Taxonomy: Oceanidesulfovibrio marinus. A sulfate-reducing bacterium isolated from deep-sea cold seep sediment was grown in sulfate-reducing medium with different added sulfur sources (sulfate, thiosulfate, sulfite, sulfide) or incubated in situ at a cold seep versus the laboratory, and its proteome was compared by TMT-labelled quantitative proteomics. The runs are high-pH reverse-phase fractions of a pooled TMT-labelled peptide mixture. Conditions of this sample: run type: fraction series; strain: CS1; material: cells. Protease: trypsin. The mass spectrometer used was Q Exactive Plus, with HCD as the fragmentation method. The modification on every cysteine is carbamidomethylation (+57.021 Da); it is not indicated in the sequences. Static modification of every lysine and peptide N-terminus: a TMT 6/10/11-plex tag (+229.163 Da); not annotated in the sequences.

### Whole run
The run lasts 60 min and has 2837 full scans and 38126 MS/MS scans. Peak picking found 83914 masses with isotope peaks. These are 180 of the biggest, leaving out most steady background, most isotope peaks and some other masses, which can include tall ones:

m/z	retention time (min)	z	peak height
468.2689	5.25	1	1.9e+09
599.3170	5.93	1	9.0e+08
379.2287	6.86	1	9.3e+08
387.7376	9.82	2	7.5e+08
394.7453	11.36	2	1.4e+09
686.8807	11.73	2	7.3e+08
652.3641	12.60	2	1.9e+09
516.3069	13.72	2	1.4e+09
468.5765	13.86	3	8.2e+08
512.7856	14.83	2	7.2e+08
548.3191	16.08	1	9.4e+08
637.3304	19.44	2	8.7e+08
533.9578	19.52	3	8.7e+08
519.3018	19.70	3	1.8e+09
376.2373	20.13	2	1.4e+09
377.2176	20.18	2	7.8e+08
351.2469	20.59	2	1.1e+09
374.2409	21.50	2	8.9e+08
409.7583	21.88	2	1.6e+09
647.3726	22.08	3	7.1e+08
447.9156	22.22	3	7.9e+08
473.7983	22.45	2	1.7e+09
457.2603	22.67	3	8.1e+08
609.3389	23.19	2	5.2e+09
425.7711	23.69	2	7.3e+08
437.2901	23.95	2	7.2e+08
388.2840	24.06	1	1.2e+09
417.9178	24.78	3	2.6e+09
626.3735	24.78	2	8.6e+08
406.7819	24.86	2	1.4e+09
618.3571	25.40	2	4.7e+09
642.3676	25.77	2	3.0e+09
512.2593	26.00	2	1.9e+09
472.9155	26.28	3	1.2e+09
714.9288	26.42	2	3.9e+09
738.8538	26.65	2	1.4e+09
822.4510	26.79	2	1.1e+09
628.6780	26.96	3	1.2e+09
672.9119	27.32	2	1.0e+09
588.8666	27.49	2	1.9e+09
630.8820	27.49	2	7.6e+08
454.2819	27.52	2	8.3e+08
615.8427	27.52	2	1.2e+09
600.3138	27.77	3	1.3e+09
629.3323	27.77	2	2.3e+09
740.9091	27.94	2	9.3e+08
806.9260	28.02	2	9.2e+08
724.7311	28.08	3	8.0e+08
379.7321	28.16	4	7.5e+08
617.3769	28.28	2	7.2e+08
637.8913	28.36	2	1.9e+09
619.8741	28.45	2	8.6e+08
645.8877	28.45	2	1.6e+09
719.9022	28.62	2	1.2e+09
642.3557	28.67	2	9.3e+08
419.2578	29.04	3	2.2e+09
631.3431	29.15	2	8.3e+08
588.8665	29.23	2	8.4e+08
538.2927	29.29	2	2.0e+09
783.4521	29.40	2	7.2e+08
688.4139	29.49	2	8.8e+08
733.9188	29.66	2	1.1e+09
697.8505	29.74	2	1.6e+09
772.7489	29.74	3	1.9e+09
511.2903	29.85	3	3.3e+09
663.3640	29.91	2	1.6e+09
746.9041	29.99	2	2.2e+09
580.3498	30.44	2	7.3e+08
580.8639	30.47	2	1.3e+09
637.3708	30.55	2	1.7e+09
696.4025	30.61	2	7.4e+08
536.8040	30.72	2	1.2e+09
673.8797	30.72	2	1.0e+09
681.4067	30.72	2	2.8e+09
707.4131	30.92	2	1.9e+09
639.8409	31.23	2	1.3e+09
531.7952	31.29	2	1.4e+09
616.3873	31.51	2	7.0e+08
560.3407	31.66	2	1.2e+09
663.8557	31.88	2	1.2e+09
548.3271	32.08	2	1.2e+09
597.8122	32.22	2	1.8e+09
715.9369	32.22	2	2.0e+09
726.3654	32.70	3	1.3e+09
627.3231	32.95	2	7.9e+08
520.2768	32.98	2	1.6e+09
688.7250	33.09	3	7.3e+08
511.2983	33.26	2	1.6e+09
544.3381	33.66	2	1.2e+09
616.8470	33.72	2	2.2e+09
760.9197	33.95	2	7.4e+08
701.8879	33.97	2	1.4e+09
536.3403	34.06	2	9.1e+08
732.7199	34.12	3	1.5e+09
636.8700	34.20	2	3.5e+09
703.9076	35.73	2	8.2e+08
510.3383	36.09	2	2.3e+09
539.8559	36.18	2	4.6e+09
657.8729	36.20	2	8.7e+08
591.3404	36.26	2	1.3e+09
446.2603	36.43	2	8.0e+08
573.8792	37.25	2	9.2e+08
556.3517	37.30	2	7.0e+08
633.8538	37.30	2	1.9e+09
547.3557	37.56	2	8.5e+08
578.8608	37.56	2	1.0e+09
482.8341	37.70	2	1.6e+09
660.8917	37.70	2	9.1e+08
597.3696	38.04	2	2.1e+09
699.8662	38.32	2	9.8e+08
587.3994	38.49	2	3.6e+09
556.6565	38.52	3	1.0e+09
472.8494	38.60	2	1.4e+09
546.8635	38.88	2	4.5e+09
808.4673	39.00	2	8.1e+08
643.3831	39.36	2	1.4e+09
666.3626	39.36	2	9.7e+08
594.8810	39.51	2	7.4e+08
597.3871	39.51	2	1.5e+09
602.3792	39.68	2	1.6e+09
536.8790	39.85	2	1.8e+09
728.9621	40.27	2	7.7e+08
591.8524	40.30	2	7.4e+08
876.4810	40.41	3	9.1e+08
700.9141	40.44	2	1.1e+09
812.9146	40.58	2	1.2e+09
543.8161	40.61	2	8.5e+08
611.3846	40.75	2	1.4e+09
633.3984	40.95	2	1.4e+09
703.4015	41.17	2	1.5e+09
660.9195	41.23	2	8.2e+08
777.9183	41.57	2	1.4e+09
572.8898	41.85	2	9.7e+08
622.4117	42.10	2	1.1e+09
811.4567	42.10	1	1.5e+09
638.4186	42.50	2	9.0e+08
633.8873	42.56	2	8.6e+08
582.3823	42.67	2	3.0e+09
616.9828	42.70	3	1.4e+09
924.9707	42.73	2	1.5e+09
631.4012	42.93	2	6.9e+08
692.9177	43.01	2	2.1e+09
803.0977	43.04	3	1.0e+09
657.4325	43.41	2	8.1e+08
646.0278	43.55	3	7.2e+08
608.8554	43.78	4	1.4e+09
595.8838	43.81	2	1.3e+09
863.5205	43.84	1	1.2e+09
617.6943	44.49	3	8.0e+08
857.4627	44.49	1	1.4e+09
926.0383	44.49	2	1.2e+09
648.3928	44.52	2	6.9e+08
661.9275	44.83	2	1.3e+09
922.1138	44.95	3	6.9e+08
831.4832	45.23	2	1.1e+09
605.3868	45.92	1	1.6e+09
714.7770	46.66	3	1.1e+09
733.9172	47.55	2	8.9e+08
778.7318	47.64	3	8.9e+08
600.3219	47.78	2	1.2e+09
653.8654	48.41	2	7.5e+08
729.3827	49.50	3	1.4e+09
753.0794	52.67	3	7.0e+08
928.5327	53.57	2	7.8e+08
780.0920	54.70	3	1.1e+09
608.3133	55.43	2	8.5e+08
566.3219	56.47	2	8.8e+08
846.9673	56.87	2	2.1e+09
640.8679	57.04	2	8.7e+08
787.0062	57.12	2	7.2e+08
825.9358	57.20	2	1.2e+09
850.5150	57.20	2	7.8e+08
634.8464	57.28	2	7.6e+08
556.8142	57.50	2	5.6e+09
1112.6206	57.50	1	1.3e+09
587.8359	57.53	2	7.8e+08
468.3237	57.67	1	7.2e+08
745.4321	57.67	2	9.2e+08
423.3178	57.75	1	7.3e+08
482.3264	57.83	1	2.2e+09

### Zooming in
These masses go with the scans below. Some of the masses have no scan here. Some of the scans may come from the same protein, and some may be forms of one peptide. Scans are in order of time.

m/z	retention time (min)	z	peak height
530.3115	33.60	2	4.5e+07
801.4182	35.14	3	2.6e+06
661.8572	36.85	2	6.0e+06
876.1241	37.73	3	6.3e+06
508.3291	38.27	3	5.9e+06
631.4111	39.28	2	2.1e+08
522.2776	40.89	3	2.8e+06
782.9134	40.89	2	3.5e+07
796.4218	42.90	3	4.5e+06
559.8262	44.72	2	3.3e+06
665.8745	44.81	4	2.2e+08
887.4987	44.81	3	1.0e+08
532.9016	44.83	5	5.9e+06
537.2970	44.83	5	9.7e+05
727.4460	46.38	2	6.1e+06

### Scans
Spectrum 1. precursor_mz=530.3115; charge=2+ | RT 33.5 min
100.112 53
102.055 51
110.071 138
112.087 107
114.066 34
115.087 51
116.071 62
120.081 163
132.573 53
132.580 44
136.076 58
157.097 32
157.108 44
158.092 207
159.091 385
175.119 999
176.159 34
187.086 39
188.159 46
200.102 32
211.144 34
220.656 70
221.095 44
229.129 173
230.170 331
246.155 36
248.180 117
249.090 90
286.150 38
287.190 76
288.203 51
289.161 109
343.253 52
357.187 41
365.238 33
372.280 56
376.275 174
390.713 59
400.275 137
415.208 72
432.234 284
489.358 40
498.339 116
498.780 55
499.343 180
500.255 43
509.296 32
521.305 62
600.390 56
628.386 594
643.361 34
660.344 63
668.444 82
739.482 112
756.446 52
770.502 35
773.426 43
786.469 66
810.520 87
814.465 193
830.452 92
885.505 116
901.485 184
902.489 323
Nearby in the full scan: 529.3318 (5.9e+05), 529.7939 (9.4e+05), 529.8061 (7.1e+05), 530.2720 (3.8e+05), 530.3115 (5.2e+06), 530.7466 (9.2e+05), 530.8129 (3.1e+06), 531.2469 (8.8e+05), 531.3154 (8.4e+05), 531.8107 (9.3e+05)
Fragment matches:
| m/z | ion |
|---|---|
| 175.119 | y(1) +R |
| 246.155 | y(2) +A |
| 432.234 | y(3) +W |
| 660.344 | y(5) +VE |
| 773.426 | y(6) +L |
| 287.190 | b(1) +G |
| 400.275 | b(2) +L |
| 499.343 | b(3) +V |
| 628.386 | b(4) +E |
| 814.465 | b(5) +W |
| 885.505 | b(6) +A |
| 157.108 | y(1)-H2O |
| 158.092 | y(1)-NH3 |
| 229.129 | y(2)-NH3 |
| 415.208 | y(3)-NH3 |
| 372.280 | a(2) |
| 600.390 | a(4) |
| 786.469 | a(5) |
| 521.305 | prec-H2O^2 |
| 102.055 | imm. E |
| 112.087 | imm. R-NH3 |
| 159.091 | imm. W |
| 230.170 | tag ion |
Interpretation: GLVEWAR, probability 0.99
From: L-glutamate gamma-semialdehyde dehydrogenase (pruA, A0A6P1ZER8)

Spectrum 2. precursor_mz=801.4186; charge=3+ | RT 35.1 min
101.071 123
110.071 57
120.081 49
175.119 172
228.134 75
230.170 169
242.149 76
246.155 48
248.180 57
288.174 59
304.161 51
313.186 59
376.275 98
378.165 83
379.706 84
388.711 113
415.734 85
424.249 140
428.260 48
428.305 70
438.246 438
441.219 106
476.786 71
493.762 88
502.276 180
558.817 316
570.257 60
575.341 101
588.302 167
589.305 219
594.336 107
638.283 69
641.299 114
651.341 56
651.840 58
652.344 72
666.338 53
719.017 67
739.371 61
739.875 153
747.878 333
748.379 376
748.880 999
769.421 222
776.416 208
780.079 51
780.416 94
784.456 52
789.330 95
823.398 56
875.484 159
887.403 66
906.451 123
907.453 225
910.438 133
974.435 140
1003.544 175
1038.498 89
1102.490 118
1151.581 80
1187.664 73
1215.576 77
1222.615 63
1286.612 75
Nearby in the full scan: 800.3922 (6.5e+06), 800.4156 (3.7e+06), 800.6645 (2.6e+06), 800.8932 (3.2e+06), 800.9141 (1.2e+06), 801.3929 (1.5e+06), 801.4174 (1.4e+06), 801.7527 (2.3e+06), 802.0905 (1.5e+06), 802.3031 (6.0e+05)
Fragment matches:
| m/z | ion |
|---|---|
| 175.119 | y(1) +R |
| 304.161 | y(2) +E |
| 441.219 | y(3) +H |
| 570.257 | y(4) +E |
| 641.299 | y(5) +A |
| 887.403 | y(7) +M[Oxidation]V |
| 974.435 | y(8) +S |
| 1102.490 | y(9) +Q |
| 1215.576 | y(10) +L |
| 1286.612 | y(11) +A |
| 428.305 | b(2) +VV |
| 575.341 | b(3) +M[Oxidation] |
| 776.416 | b(5) +SN |
| 875.484 | b(6) +V |
| 1003.544 | b(7) +Q |
| 1187.664 | b(9) +LA |
| 910.438 | y(8)-CH4SO |
| 1038.498 | y(9)-CH4SO |
| 1151.581 | y(10)-CH4SO |
| 1222.615 | y(11)-CH4SO |
| 780.079 | prec-CH4SO^3 |
| 313.186 | int QLA |
| 101.071 | imm. Q |
| 110.071 | imm. H |
| 230.170 | tag ion |
| 780.416 | prec-CH4SO^3 M+1 |
Interpretation: VVM[Oxidation]SNVQLALQSM[Oxidation]VAEHER, probability 0.99
From: Adenylosuccinate lyase (DQK91_02565, A0A6P1ZM09)

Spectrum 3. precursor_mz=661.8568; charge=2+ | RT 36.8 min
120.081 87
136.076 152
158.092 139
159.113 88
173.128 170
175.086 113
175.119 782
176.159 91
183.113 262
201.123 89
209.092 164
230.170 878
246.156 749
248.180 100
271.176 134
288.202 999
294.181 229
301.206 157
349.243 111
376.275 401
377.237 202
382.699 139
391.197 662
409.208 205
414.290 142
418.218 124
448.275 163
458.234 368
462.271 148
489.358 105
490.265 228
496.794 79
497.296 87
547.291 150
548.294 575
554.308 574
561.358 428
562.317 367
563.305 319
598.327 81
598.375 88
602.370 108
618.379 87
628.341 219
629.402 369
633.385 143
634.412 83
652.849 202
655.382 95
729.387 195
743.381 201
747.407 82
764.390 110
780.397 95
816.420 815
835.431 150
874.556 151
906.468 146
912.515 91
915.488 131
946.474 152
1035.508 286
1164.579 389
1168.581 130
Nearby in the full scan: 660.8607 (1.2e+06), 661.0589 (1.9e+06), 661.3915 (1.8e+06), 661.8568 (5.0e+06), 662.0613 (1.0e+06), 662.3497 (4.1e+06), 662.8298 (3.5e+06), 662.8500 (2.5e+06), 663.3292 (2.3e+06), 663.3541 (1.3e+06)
Fragment matches:
| m/z | ion |
|---|---|
| 175.119 | y(1) +R |
| 288.202 | y(2) +L |
| 946.474 | y(8) |
| 377.237 | b(1) +F |
| 448.275 | b(2) +A |
| 562.317 | b(3) +N |
| 764.390 | b(4) +W[Oxidation] |
| 835.431 | b(5) +A |
| 906.468 | b(6) +A |
| 1035.508 | b(7) +E |
| 158.092 | y(1)-NH3 |
| 271.176 | y(2)-NH3 |
| 743.381 | y(6)-H2O |
| 349.243 | a(1) |
| 652.849 | prec-H2O^2 |
| 120.081 | imm. F |
| 230.170 | tag ion |
Interpretation: FANW[Oxidation]AAELR, probability 0.90
From: Adenylosuccinate lyase (DQK91_02565, A0A6P1ZM09)

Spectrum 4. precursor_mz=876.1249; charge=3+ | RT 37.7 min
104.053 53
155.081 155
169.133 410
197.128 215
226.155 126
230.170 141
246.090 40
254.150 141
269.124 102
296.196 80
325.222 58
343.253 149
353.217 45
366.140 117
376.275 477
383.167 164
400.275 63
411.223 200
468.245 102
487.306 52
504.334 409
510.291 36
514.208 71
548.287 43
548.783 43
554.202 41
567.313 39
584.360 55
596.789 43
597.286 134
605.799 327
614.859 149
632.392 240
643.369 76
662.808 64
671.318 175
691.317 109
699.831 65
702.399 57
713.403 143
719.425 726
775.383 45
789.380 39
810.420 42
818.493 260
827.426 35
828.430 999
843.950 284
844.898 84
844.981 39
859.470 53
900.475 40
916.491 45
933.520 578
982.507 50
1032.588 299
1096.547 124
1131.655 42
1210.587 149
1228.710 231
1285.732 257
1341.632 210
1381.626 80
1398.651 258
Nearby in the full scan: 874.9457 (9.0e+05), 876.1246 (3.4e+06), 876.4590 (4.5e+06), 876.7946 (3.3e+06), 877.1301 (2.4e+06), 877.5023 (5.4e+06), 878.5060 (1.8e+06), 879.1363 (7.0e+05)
Fragment matches:
| m/z | ion |
|---|---|
| 376.275 | y(1) +K |
| 504.334 | y(2) +Q |
| 632.392 | y(3) +Q |
| 719.425 | y(4) +S |
| 818.493 | y(5) +V |
| 933.520 | y(6) +D |
| 1032.588 | y(7) +V |
| 1131.655 | y(8) +V |
| 1228.710 | y(9) +P |
| 614.859 | y(9)^2 |
| 1285.732 | y(10) +G |
| 643.369 | y(10)^2 |
| 343.253 | b(1) +I |
| 400.275 | b(2) +G |
| 584.360 | b(4) +PS |
| 713.403 | b(5) +E |
| 828.430 | b(6) +D |
| 982.507 | b(8) +PG |
| 1096.547 | b(9) +N |
| 1210.587 | b(10) +N |
| 1341.632 | b(11) +M |
| 1398.651 | b(12) +G |
| 487.306 | y(2)-NH3 |
| 702.399 | y(4)-NH3 |
| 916.491 | y(6)-NH3 |
| 810.420 | b(6)-H2O |
| 1381.626 | b(12)-NH3 |
| 155.081 | int GP |
| 169.133 | int PV-CO |
| 197.128 | int PV |
| 246.090 | int NM |
| 254.150 | int GPV |
| 269.124 | int PGN |
| 296.196 | int PVV |
| 353.217 | int GPVV |
| 383.167 | int PGNN |
| 411.223 | int PVVD |
| 510.291 | int PVVDV |
| 514.208 | int PGNNM |
| 104.053 | imm. M |
| 230.170 | tag ion |
Interpretation: IGPSEDPGNNMGPVVDVSQQK, probability 0.99
From: L-glutamate gamma-semialdehyde dehydrogenase (pruA, A0A6P1ZER8)

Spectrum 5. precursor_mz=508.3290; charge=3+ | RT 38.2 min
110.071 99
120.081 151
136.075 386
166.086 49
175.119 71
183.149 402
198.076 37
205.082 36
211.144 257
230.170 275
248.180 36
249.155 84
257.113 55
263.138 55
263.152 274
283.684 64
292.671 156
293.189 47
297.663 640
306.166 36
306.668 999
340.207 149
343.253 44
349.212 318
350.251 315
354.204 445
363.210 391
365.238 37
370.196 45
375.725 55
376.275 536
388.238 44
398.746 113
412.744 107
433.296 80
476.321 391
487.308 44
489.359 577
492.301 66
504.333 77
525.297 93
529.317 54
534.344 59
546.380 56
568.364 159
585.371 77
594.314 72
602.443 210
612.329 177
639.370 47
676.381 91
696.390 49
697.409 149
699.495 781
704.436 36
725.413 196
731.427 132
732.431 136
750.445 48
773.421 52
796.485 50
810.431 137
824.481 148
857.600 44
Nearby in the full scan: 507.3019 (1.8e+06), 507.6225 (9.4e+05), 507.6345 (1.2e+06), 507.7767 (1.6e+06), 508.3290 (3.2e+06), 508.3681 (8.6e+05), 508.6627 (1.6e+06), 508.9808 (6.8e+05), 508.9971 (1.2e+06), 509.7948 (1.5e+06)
Fragment matches:
| m/z | ion |
|---|---|
| 376.275 | y(1) +K |
| 489.359 | y(2) +L |
| 602.443 | y(3) +L |
| 699.495 | y(4) +P |
| 350.251 | y(4)^2 |
| 388.238 | b(2) +TG |
| 525.297 | b(3) +H |
| 263.152 | b(3)^2 |
| 612.329 | b(4) +S |
| 306.668 | b(4)^2 |
| 725.413 | b(5) +L |
| 363.210 | b(5)^2 |
| 824.481 | b(6) +V |
| 412.744 | b(6)^2 |
| 594.314 | b(4)-H2O |
| 297.663 | b(4)-H2O^2 |
| 354.204 | b(5)-H2O^2 |
| 796.485 | a(6) |
| 183.149 | int PL-CO |
| 211.144 | int PL |
| 110.071 | imm. H |
| 230.170 | tag ion |
Interpretation: TGHSLVPLLK, probability 0.99
From: Adenylosuccinate lyase (DQK91_02565, A0A6P1ZM09)

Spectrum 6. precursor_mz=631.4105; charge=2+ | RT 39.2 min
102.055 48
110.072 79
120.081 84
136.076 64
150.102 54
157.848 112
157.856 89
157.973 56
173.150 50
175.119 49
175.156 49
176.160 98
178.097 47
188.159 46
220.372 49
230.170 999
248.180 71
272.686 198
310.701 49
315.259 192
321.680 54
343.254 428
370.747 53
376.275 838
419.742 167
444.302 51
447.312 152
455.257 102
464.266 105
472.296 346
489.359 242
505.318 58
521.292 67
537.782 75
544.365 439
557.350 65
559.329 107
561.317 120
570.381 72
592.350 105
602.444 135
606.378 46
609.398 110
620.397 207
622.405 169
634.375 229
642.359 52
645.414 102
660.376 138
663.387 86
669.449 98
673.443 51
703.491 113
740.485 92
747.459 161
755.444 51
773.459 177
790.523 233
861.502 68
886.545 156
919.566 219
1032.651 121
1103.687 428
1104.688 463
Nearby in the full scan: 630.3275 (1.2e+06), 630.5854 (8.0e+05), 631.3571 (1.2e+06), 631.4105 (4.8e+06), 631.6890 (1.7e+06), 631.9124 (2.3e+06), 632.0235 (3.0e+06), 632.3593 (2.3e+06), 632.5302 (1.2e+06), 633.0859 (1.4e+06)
Fragment matches:
| m/z | ion |
|---|---|
| 376.275 | y(1) +K |
| 489.359 | y(2) +L |
| 602.444 | y(3) +L |
| 703.491 | y(4) +T |
| 790.523 | y(5) +S |
| 919.566 | y(6) +E |
| 343.254 | b(1) +L |
| 472.296 | b(2) +E |
| 559.329 | b(3) +S |
| 660.376 | b(4) +T |
| 773.459 | b(5) +L |
| 886.545 | b(6) +L |
| 755.444 | b(5)-H2O |
| 315.259 | a(1) |
| 444.302 | a(2) |
| 622.405 | prec-H2O^2 |
| 102.055 | imm. E |
| 230.170 | tag ion |
Interpretation: LESTLLK, probability 0.99
From: Adenylosuccinate lyase (DQK91_02565, A0A6P1ZM09)
Probably co-isolated: SFGLLNGGDSATPAK (3+), giving y(2) 447.312, b(3) 521.292, y(3) 544.365, b(4) 634.375, y(4) 645.414, b(5) 747.459, b(6) 861.502

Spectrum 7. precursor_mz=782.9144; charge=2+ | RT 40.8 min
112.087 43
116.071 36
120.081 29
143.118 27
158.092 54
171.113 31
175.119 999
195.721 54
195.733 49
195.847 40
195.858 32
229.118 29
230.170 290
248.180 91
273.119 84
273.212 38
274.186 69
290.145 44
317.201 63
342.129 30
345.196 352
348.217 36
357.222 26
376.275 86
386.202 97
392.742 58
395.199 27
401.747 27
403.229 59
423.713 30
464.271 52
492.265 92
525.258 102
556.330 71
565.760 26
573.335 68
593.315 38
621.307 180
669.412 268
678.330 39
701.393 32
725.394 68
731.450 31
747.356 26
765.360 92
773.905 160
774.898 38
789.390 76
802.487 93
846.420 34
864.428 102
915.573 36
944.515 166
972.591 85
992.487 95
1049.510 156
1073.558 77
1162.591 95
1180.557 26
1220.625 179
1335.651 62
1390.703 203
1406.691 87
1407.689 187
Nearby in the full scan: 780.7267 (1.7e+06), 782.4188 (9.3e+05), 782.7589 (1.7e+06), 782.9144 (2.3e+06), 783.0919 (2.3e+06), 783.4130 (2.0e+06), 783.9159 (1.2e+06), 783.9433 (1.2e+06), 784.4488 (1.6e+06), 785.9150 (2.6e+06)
Fragment matches:
| m/z | ion |
|---|---|
| 175.119 | y(1) +R |
| 290.145 | y(2) +D |
| 403.229 | y(3) +L |
| 573.335 | y(5) +GI |
| 701.393 | y(6) +Q |
| 944.515 | y(9) +GSV |
| 1073.558 | y(10) +E |
| 1220.625 | y(11) +F |
| 345.196 | b(1) +D |
| 492.265 | b(2) +F |
| 621.307 | b(3) +E |
| 678.330 | b(4) +G |
| 765.360 | b(5) +S |
| 864.428 | b(6) +V |
| 992.487 | b(7) +Q |
| 1049.510 | b(8) +G |
| 1162.591 | b(9) +I |
| 1390.703 | b(11) +LD |
| 158.092 | y(1)-NH3 |
| 273.119 | y(2)-NH3 |
| 386.202 | y(3)-NH3 |
| 747.356 | b(5)-H2O |
| 846.420 | b(6)-H2O |
| 317.201 | a(1) |
| 464.271 | a(2) |
| 593.315 | a(3) |
| 773.905 | prec-H2O^2 |
| 143.118 | int GI-CO |
| 171.113 | int GI |
| 229.118 | int LD |
| 112.087 | imm. R-NH3 |
| 120.081 | imm. F |
| 230.170 | tag ion |
Interpretation: DFEGSVQGILDR, probability 0.99
From: L-glutamate gamma-semialdehyde dehydrogenase (pruA, A0A6P1ZER8)

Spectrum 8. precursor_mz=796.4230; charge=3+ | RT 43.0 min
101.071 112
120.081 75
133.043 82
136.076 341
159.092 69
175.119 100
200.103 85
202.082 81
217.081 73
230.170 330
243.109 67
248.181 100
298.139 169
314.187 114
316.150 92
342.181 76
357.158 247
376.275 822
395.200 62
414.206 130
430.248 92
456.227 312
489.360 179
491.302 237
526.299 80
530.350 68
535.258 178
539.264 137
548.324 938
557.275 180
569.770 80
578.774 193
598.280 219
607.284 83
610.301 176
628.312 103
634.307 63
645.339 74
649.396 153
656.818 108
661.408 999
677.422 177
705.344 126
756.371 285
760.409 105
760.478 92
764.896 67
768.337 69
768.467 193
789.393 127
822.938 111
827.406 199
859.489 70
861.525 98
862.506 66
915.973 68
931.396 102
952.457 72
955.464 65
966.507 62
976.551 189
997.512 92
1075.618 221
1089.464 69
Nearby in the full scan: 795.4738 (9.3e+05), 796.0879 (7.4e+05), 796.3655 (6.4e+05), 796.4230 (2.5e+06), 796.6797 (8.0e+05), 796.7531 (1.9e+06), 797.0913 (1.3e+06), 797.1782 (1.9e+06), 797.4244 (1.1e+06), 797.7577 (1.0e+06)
Fragment matches:
| m/z | ion |
|---|---|
| 175.119 | y(1) +R |
| 760.409 | b(5) |
| 859.489 | b(6) +V |
| 101.071 | imm. Q |
| 230.170 | tag ion |
Interpretation: VVMSNVQLALQSM[Oxidation]VAEHER selected as M+1, probability 0.30
From: Adenylosuccinate lyase (DQK91_02565, A0A6P1ZM09), if the peptide is right

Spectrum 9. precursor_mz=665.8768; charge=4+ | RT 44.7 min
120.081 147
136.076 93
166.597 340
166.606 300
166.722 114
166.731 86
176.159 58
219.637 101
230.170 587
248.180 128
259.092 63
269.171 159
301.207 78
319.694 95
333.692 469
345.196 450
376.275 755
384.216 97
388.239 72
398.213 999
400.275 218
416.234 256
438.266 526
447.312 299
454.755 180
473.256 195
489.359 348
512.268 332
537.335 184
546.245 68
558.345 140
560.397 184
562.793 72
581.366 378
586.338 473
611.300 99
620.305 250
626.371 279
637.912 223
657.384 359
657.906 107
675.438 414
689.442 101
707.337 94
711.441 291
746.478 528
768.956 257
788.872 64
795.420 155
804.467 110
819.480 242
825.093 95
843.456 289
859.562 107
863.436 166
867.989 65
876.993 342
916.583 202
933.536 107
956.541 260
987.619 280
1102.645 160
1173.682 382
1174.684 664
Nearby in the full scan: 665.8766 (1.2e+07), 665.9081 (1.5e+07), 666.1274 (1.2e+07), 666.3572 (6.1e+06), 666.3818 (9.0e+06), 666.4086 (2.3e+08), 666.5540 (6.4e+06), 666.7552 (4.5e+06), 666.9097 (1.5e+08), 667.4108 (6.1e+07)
Fragment matches:
| m/z | ion |
|---|---|
| 376.275 | y(1) +K |
| 447.312 | y(2) +A |
| 560.397 | y(3) +L |
| 689.442 | y(4) +E |
| 804.467 | y(5) +D |
| 581.366 | y(6)^2 +K |
| 637.912 | y(7)^2 +I |
| 711.441 | y(8)^2 +F |
| 768.956 | y(9)^2 +D |
| 819.480 | y(10)^2 +T |
| 876.993 | y(11)^2 +D |
| 933.536 | y(12)^2 +L |
| 301.207 | b(1) +A |
| 438.266 | b(2) +H |
| 219.637 | b(2)^2 |
| 537.335 | b(3) +V |
| 269.171 | b(3)^2 |
| 333.692 | b(4)^2 +E |
| 795.420 | b(5) +E |
| 398.213 | b(5)^2 |
| 454.755 | b(6)^2 +L |
| 512.268 | b(7)^2 +D |
| 562.793 | b(8)^2 +T |
| 620.305 | b(9)^2 +D |
| 867.989 | y(11)-H2O^2 |
| 611.300 | b(9)-H2O^2 |
| 259.092 | int EE |
| 120.081 | imm. F |
| 230.170 | tag ion |
Interpretation: AHVEELDTDFIKDELAK, probability 0.99
From: Adenylosuccinate lyase (DQK91_02565, A0A6P1ZM09)
Probably co-isolated: DAGIAWLK (2+), giving b(2) 416.234, b(3) 473.256, y(2) 489.359, b(4) 586.338, y(3) 675.438, y(4) 746.478, b(6) 843.456, y(5) 859.562, y(6) 916.583, b(7) 956.541, y(7) 987.619

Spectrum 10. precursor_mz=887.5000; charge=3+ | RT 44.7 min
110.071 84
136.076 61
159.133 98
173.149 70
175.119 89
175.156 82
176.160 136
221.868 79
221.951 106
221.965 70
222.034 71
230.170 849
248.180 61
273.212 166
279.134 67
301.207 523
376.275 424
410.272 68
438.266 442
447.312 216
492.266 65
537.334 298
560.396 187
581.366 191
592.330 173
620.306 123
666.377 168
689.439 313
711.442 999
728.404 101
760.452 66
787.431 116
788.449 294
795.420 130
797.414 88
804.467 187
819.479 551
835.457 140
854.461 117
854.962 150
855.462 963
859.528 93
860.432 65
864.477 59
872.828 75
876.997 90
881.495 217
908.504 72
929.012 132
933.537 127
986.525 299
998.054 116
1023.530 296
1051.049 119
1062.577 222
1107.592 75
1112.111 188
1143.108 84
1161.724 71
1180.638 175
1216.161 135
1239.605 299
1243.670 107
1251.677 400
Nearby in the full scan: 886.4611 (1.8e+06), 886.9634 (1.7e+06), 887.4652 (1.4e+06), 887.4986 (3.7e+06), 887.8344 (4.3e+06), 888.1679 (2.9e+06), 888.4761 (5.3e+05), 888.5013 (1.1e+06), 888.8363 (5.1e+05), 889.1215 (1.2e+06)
Same neutral mass as scan 9, in a different charge state and at about the same time. Shared peaks include scan 9's y(3), y(4), y(5), y(6)^2, y(8)^2, y(10)^2, y(11)^2 and y(12)^2.
Fragment matches:
| m/z | ion |
|---|---|
| 376.275 | y(1) +K |
| 447.312 | y(2) +A |
| 560.396 | y(3) +L |
| 689.439 | y(4) +E |
| 804.467 | y(5) +D |
| 1161.724 | y(6) +K |
| 581.366 | y(6)^2 |
| 711.442 | y(8)^2 +FI |
| 819.479 | y(10)^2 +TD |
| 876.997 | y(11)^2 +D |
| 933.537 | y(12)^2 +L |
| 998.054 | y(13)^2 +E |
| 1062.577 | y(14)^2 +E |
| 1112.111 | y(15)^2 +V |
| 1180.638 | y(16)^2 +H |
| 787.431 | y(16)^3 |
| 301.207 | b(1) +A |
| 438.266 | b(2) +H |
| 537.334 | b(3) +V |
| 666.377 | b(4) +E |
| 795.420 | b(5) +E |
| 908.504 | b(6) +L |
| 1023.530 | b(7) +D |
| 1239.605 | b(9) +TD |
| 620.306 | b(9)^2 |
| 929.012 | b(12)^2 +FIK |
| 986.525 | b(13)^2 +D |
| 1051.049 | b(14)^2 +E |
| 1107.592 | b(15)^2 +L |
| 1143.108 | b(16)^2 +A |
| 273.212 | a(1) |
| 410.272 | a(2) |
| 881.495 | prec-H2O^3 |
| 110.071 | imm. H |
| 230.170 | tag ion |
Interpretation: AHVEELDTDFIKDELAK, probability 0.99
From: Adenylosuccinate lyase (DQK91_02565, A0A6P1ZM09)

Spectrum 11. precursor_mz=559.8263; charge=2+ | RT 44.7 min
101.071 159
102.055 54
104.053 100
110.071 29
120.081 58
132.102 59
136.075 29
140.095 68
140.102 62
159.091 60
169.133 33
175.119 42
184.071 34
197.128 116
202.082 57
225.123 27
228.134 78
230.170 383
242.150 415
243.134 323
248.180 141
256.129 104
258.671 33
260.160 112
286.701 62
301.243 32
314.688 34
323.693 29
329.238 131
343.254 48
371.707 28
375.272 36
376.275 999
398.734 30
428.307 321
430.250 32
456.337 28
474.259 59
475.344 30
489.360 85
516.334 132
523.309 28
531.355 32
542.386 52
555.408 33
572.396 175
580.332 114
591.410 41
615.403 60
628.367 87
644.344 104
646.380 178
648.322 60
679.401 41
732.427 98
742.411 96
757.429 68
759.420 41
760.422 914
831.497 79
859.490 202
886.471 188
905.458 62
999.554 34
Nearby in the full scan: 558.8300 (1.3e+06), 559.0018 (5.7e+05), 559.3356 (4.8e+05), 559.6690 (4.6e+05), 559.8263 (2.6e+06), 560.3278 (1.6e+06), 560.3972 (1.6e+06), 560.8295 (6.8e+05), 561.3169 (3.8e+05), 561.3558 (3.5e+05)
Fragment matches:
| m/z | ion |
|---|---|
| 132.102 | y(1) +L |
| 260.160 | y(2) +Q |
| 329.238 | b(1) +V |
| 428.307 | b(2) +V |
| 646.380 | b(4) +MS |
| 760.422 | b(5) +N |
| 859.490 | b(6) +V |
| 242.150 | y(2)-H2O |
| 243.134 | y(2)-NH3 |
| 628.367 | b(4)-H2O |
| 742.411 | b(5)-H2O |
| 301.243 | a(1) |
| 531.355 | a(3) |
| 732.427 | a(5) |
| 831.497 | a(6) |
| 101.071 | imm. Q |
| 104.053 | imm. M |
| 230.170 | tag ion |
Interpretation: VVMSNVQL, probability 0.99
From: Adenylosuccinate lyase (DQK91_02565, A0A6P1ZM09)

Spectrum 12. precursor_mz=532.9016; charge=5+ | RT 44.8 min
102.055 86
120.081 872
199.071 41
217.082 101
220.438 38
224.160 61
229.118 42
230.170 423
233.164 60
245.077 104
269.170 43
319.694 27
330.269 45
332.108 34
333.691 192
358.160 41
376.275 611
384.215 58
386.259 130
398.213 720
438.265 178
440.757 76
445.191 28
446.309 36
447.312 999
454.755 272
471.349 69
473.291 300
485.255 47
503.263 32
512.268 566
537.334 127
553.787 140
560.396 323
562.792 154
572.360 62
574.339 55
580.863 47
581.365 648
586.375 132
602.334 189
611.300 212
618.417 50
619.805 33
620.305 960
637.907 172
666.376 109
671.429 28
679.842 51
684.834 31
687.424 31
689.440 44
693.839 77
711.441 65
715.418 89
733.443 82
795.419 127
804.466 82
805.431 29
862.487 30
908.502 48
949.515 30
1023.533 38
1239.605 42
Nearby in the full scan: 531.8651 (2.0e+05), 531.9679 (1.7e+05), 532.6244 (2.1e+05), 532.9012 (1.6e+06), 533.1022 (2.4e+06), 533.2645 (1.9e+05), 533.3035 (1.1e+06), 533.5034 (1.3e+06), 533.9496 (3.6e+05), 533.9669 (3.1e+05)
Same neutral mass as scan 9, at another charge and at about the same time. Shared peaks include that scan's y(1), y(2), y(3), y(4), y(5), y(6)^2, y(7)^2 and y(8)^2.
Fragment matches:
| m/z | ion |
|---|---|
| 376.275 | y(1) +K |
| 447.312 | y(2) +A |
| 224.160 | y(2)^2 |
| 560.396 | y(3) +L |
| 689.440 | y(4) +E |
| 804.466 | y(5) +D |
| 581.365 | y(6)^2 +K |
| 637.907 | y(7)^2 +I |
| 711.441 | y(8)^2 +F |
| 438.265 | b(2) +AH |
| 537.334 | b(3) +V |
| 269.170 | b(3)^2 |
| 666.376 | b(4) +E |
| 333.691 | b(4)^2 |
| 795.419 | b(5) +E |
| 398.213 | b(5)^2 |
| 908.502 | b(6) +L |
| 454.755 | b(6)^2 |
| 1023.533 | b(7) +D |
| 512.268 | b(7)^2 |
| 562.792 | b(8)^2 +T |
| 1239.605 | b(9) +D |
| 620.305 | b(9)^2 |
| 693.839 | b(10)^2 +F |
| 671.429 | y(4)-H2O |
| 572.360 | y(6)-H2O^2 |
| 503.263 | b(7)-H2O^2 |
| 553.787 | b(8)-H2O^2 |
| 611.300 | b(9)-H2O^2 |
| 684.834 | b(10)-H2O^2 |
| 199.071 | int DT-H2O |
| 217.082 | int DT |
| 229.118 | int VE |
| 245.077 | int DE |
| 332.108 | int DTD |
| 358.160 | int VEE |
| 445.191 | int LDTD |
| 471.349 | int IK |
| 473.291 | int KD |
| 586.375 | int IKD |
| 602.334 | int KDE |
| 618.417 | int FIK |
| 715.418 | int IKDE |
| 733.443 | int DFIK |
| 102.055 | imm. E |
| 120.081 | imm. F |
| 230.170 | tag ion |
Interpretation: AHVEELDTDFIKDELAK, probability 0.99
From: Adenylosuccinate lyase (DQK91_02565, A0A6P1ZM09)

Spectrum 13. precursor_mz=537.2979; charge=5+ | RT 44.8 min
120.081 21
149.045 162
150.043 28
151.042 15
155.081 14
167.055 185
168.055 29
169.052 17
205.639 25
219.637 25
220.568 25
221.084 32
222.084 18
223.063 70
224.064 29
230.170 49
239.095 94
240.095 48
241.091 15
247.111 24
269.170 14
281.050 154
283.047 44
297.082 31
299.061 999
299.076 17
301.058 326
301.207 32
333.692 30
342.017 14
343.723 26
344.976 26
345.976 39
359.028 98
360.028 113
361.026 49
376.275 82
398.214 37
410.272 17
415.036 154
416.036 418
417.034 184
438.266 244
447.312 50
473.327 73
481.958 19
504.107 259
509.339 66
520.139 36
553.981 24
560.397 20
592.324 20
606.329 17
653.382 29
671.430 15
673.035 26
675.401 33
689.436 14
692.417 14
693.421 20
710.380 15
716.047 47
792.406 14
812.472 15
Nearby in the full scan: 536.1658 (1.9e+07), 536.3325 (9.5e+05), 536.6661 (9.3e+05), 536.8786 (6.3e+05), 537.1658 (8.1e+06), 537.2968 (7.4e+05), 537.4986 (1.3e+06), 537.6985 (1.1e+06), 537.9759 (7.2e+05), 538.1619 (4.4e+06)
Relative to scan 10, this peptide measures about 21.97 Da heavier. Recurring here: that scan's b(1), b(2), y(1), y(2), y(3) and y(4).
Fragment matches:
| m/z | ion |
|---|---|
| 376.275 | y(1) +K |
| 447.312 | y(2) +A |
| 560.397 | y(3) +L |
| 689.436 | y(4) +E |
| 553.981 | y(10)^3 |
| 592.324 | y(11)^3 +D |
| 673.035 | y(13)^3 +EL |
| 716.047 | y(14)^3 +E |
| 301.207 | b(1) +A |
| 438.266 | b(2) +H |
| 219.637 | b(2)^2 |
| 269.170 | b(3)^2 +V |
| 333.692 | b(4)^2 +E |
| 398.214 | b(5)^2 +E |
| 671.430 | y(4)-H2O |
| 410.272 | a(2) |
| 509.339 | a(3) |
| 120.081 | imm. F |
| 230.170 | tag ion |
Interpretation: AHVEELDTDFIKDELAK plus a sodium ion in place of a proton (+21.982 Da), site not determined, probability 0.90
From: Adenylosuccinate lyase (DQK91_02565, A0A6P1ZM09)

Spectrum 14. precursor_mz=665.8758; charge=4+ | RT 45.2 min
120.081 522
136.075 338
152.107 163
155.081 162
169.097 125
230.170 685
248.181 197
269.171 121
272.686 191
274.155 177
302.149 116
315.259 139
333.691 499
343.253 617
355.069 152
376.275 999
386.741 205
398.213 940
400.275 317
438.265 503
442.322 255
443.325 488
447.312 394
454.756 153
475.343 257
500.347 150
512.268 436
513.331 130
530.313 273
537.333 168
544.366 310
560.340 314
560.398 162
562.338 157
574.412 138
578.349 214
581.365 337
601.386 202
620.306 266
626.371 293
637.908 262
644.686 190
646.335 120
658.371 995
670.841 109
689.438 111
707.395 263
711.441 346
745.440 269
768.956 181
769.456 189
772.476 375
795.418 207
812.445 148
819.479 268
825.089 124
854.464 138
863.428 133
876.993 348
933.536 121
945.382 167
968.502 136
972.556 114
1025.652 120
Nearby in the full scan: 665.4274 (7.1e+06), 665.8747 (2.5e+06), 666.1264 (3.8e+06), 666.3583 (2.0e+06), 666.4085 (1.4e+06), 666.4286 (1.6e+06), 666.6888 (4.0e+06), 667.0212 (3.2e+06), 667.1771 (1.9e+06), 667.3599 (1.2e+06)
The same neutral mass as scan 12, in a different charge state and at about the same time. Recurring here: scan 12's b(9)^2, y(1), y(2), y(3), y(4), y(6)^2, y(7)^2 and y(8)^2.
Fragment matches:
| m/z | ion |
|---|---|
| 376.275 | y(1) +K |
| 447.312 | y(2) +A |
| 560.398 | y(3) +L |
| 689.438 | y(4) +E |
| 581.365 | y(6)^2 +KD |
| 637.908 | y(7)^2 +I |
| 711.441 | y(8)^2 +F |
| 768.956 | y(9)^2 +D |
| 819.479 | y(10)^2 +T |
| 876.993 | y(11)^2 +D |
| 933.536 | y(12)^2 +L |
| 438.265 | b(2) +AH |
| 537.333 | b(3) +V |
| 269.171 | b(3)^2 |
| 333.691 | b(4)^2 +E |
| 795.418 | b(5) +E |
| 398.213 | b(5)^2 |
| 454.756 | b(6)^2 +L |
| 512.268 | b(7)^2 +D |
| 620.306 | b(9)^2 +TD |
| 120.081 | imm. F |
| 230.170 | tag ion |
| 769.456 | y(9)^2 M+1 |
Interpretation: AHVEELDTDFIKDELAK, probability 0.99
From: Adenylosuccinate lyase (DQK91_02565, A0A6P1ZM09)

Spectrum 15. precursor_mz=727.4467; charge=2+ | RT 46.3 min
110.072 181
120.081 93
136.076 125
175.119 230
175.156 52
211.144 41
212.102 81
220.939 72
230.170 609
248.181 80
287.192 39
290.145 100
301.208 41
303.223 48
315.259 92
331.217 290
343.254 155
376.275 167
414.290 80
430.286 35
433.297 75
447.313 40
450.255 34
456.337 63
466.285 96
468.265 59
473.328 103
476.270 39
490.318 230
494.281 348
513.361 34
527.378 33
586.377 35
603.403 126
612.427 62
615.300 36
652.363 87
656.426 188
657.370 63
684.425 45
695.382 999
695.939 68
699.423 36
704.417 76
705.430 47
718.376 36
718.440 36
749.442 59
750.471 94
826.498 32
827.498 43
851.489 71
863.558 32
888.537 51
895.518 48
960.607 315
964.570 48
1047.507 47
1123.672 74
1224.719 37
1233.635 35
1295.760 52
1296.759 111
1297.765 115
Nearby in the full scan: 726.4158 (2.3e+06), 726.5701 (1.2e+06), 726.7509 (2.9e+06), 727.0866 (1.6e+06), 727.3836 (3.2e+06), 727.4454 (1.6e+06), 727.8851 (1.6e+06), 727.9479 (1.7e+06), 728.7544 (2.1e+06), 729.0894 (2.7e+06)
Fragment matches:
| m/z | ion |
|---|---|
| 376.275 | y(1) +K |
| 433.297 | y(2) +G |
| 490.318 | y(3) +G |
| 603.403 | y(4) +I |
| 750.471 | y(5) +F |
| 863.558 | y(6) +L |
| 960.607 | y(7) +P |
| 1123.672 | y(8) +Y |
| 331.217 | b(1) +T |
| 494.281 | b(2) +Y |
| 704.417 | b(4) +PL |
| 851.489 | b(5) +F |
| 964.570 | b(6) +I |
| 586.377 | y(4)-NH3 |
| 476.270 | b(2)-H2O |
| 303.223 | a(1) |
| 466.285 | a(2) |
| 718.440 | prec-H2O^2 |
| 120.081 | imm. F |
| 136.076 | imm. Y |
| 230.170 | tag ion |
Interpretation: TYPLFIGGK, probability 0.99
From: L-glutamate gamma-semialdehyde dehydrogenase (pruA, A0A6P1ZER8)

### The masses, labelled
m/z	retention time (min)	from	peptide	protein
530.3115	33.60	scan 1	GLVEWAR	pruA
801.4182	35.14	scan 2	VVM[Oxidation]SNVQLALQSM[Oxidation]VAEHER	Adenylosuccinate lyase (A0A6P1ZM09)
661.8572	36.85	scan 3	FANW[Oxidation]AAELR	Adenylosuccinate lyase (A0A6P1ZM09)
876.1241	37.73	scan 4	IGPSEDPGNNMGPVVDVSQQK	pruA
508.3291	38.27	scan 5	TGHSLVPLLK	Adenylosuccinate lyase (A0A6P1ZM09)
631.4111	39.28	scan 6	LESTLLK	Adenylosuccinate lyase (A0A6P1ZM09)
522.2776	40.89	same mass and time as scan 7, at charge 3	DFEGSVQGILDR	pruA
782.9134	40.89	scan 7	DFEGSVQGILDR	pruA
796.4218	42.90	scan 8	VVMSNVQLALQSM[Oxidation]VAEHER selected as M+1 (only a guess)	Adenylosuccinate lyase (A0A6P1ZM09), if the peptide is right
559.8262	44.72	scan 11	VVMSNVQL	Adenylosuccinate lyase (A0A6P1ZM09)
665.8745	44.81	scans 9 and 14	AHVEELDTDFIKDELAK	Adenylosuccinate lyase (A0A6P1ZM09)
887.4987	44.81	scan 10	AHVEELDTDFIKDELAK	Adenylosuccinate lyase (A0A6P1ZM09)
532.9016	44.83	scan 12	AHVEELDTDFIKDELAK	Adenylosuccinate lyase (A0A6P1ZM09)
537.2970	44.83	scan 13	AHVEELDTDFIKDELAK + a sodium ion in place of a proton (+21.982 Da) (site open)	Adenylosuccinate lyase (A0A6P1ZM09)
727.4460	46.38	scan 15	TYPLFIGGK	pruA

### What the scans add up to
- Scans 1, 4, 7 and 15: 4 peptides of L-glutamate gamma-semialdehyde dehydrogenase (pruA, A0A6P1ZER8). These scans cover residues 213-224, 288-294, 504-512 and 817-837 of its 1002 residues.
- Scans 2, 3, 5, 6, 9, 10, 11, 12, 13 and 14: 6 peptides of Adenylosuccinate lyase (DQK91_02565, A0A6P1ZM09). These scans cover residues 61-87, 133-139, 167-175 and 298-316 of its 460 residues. Scan 8 may belong here too.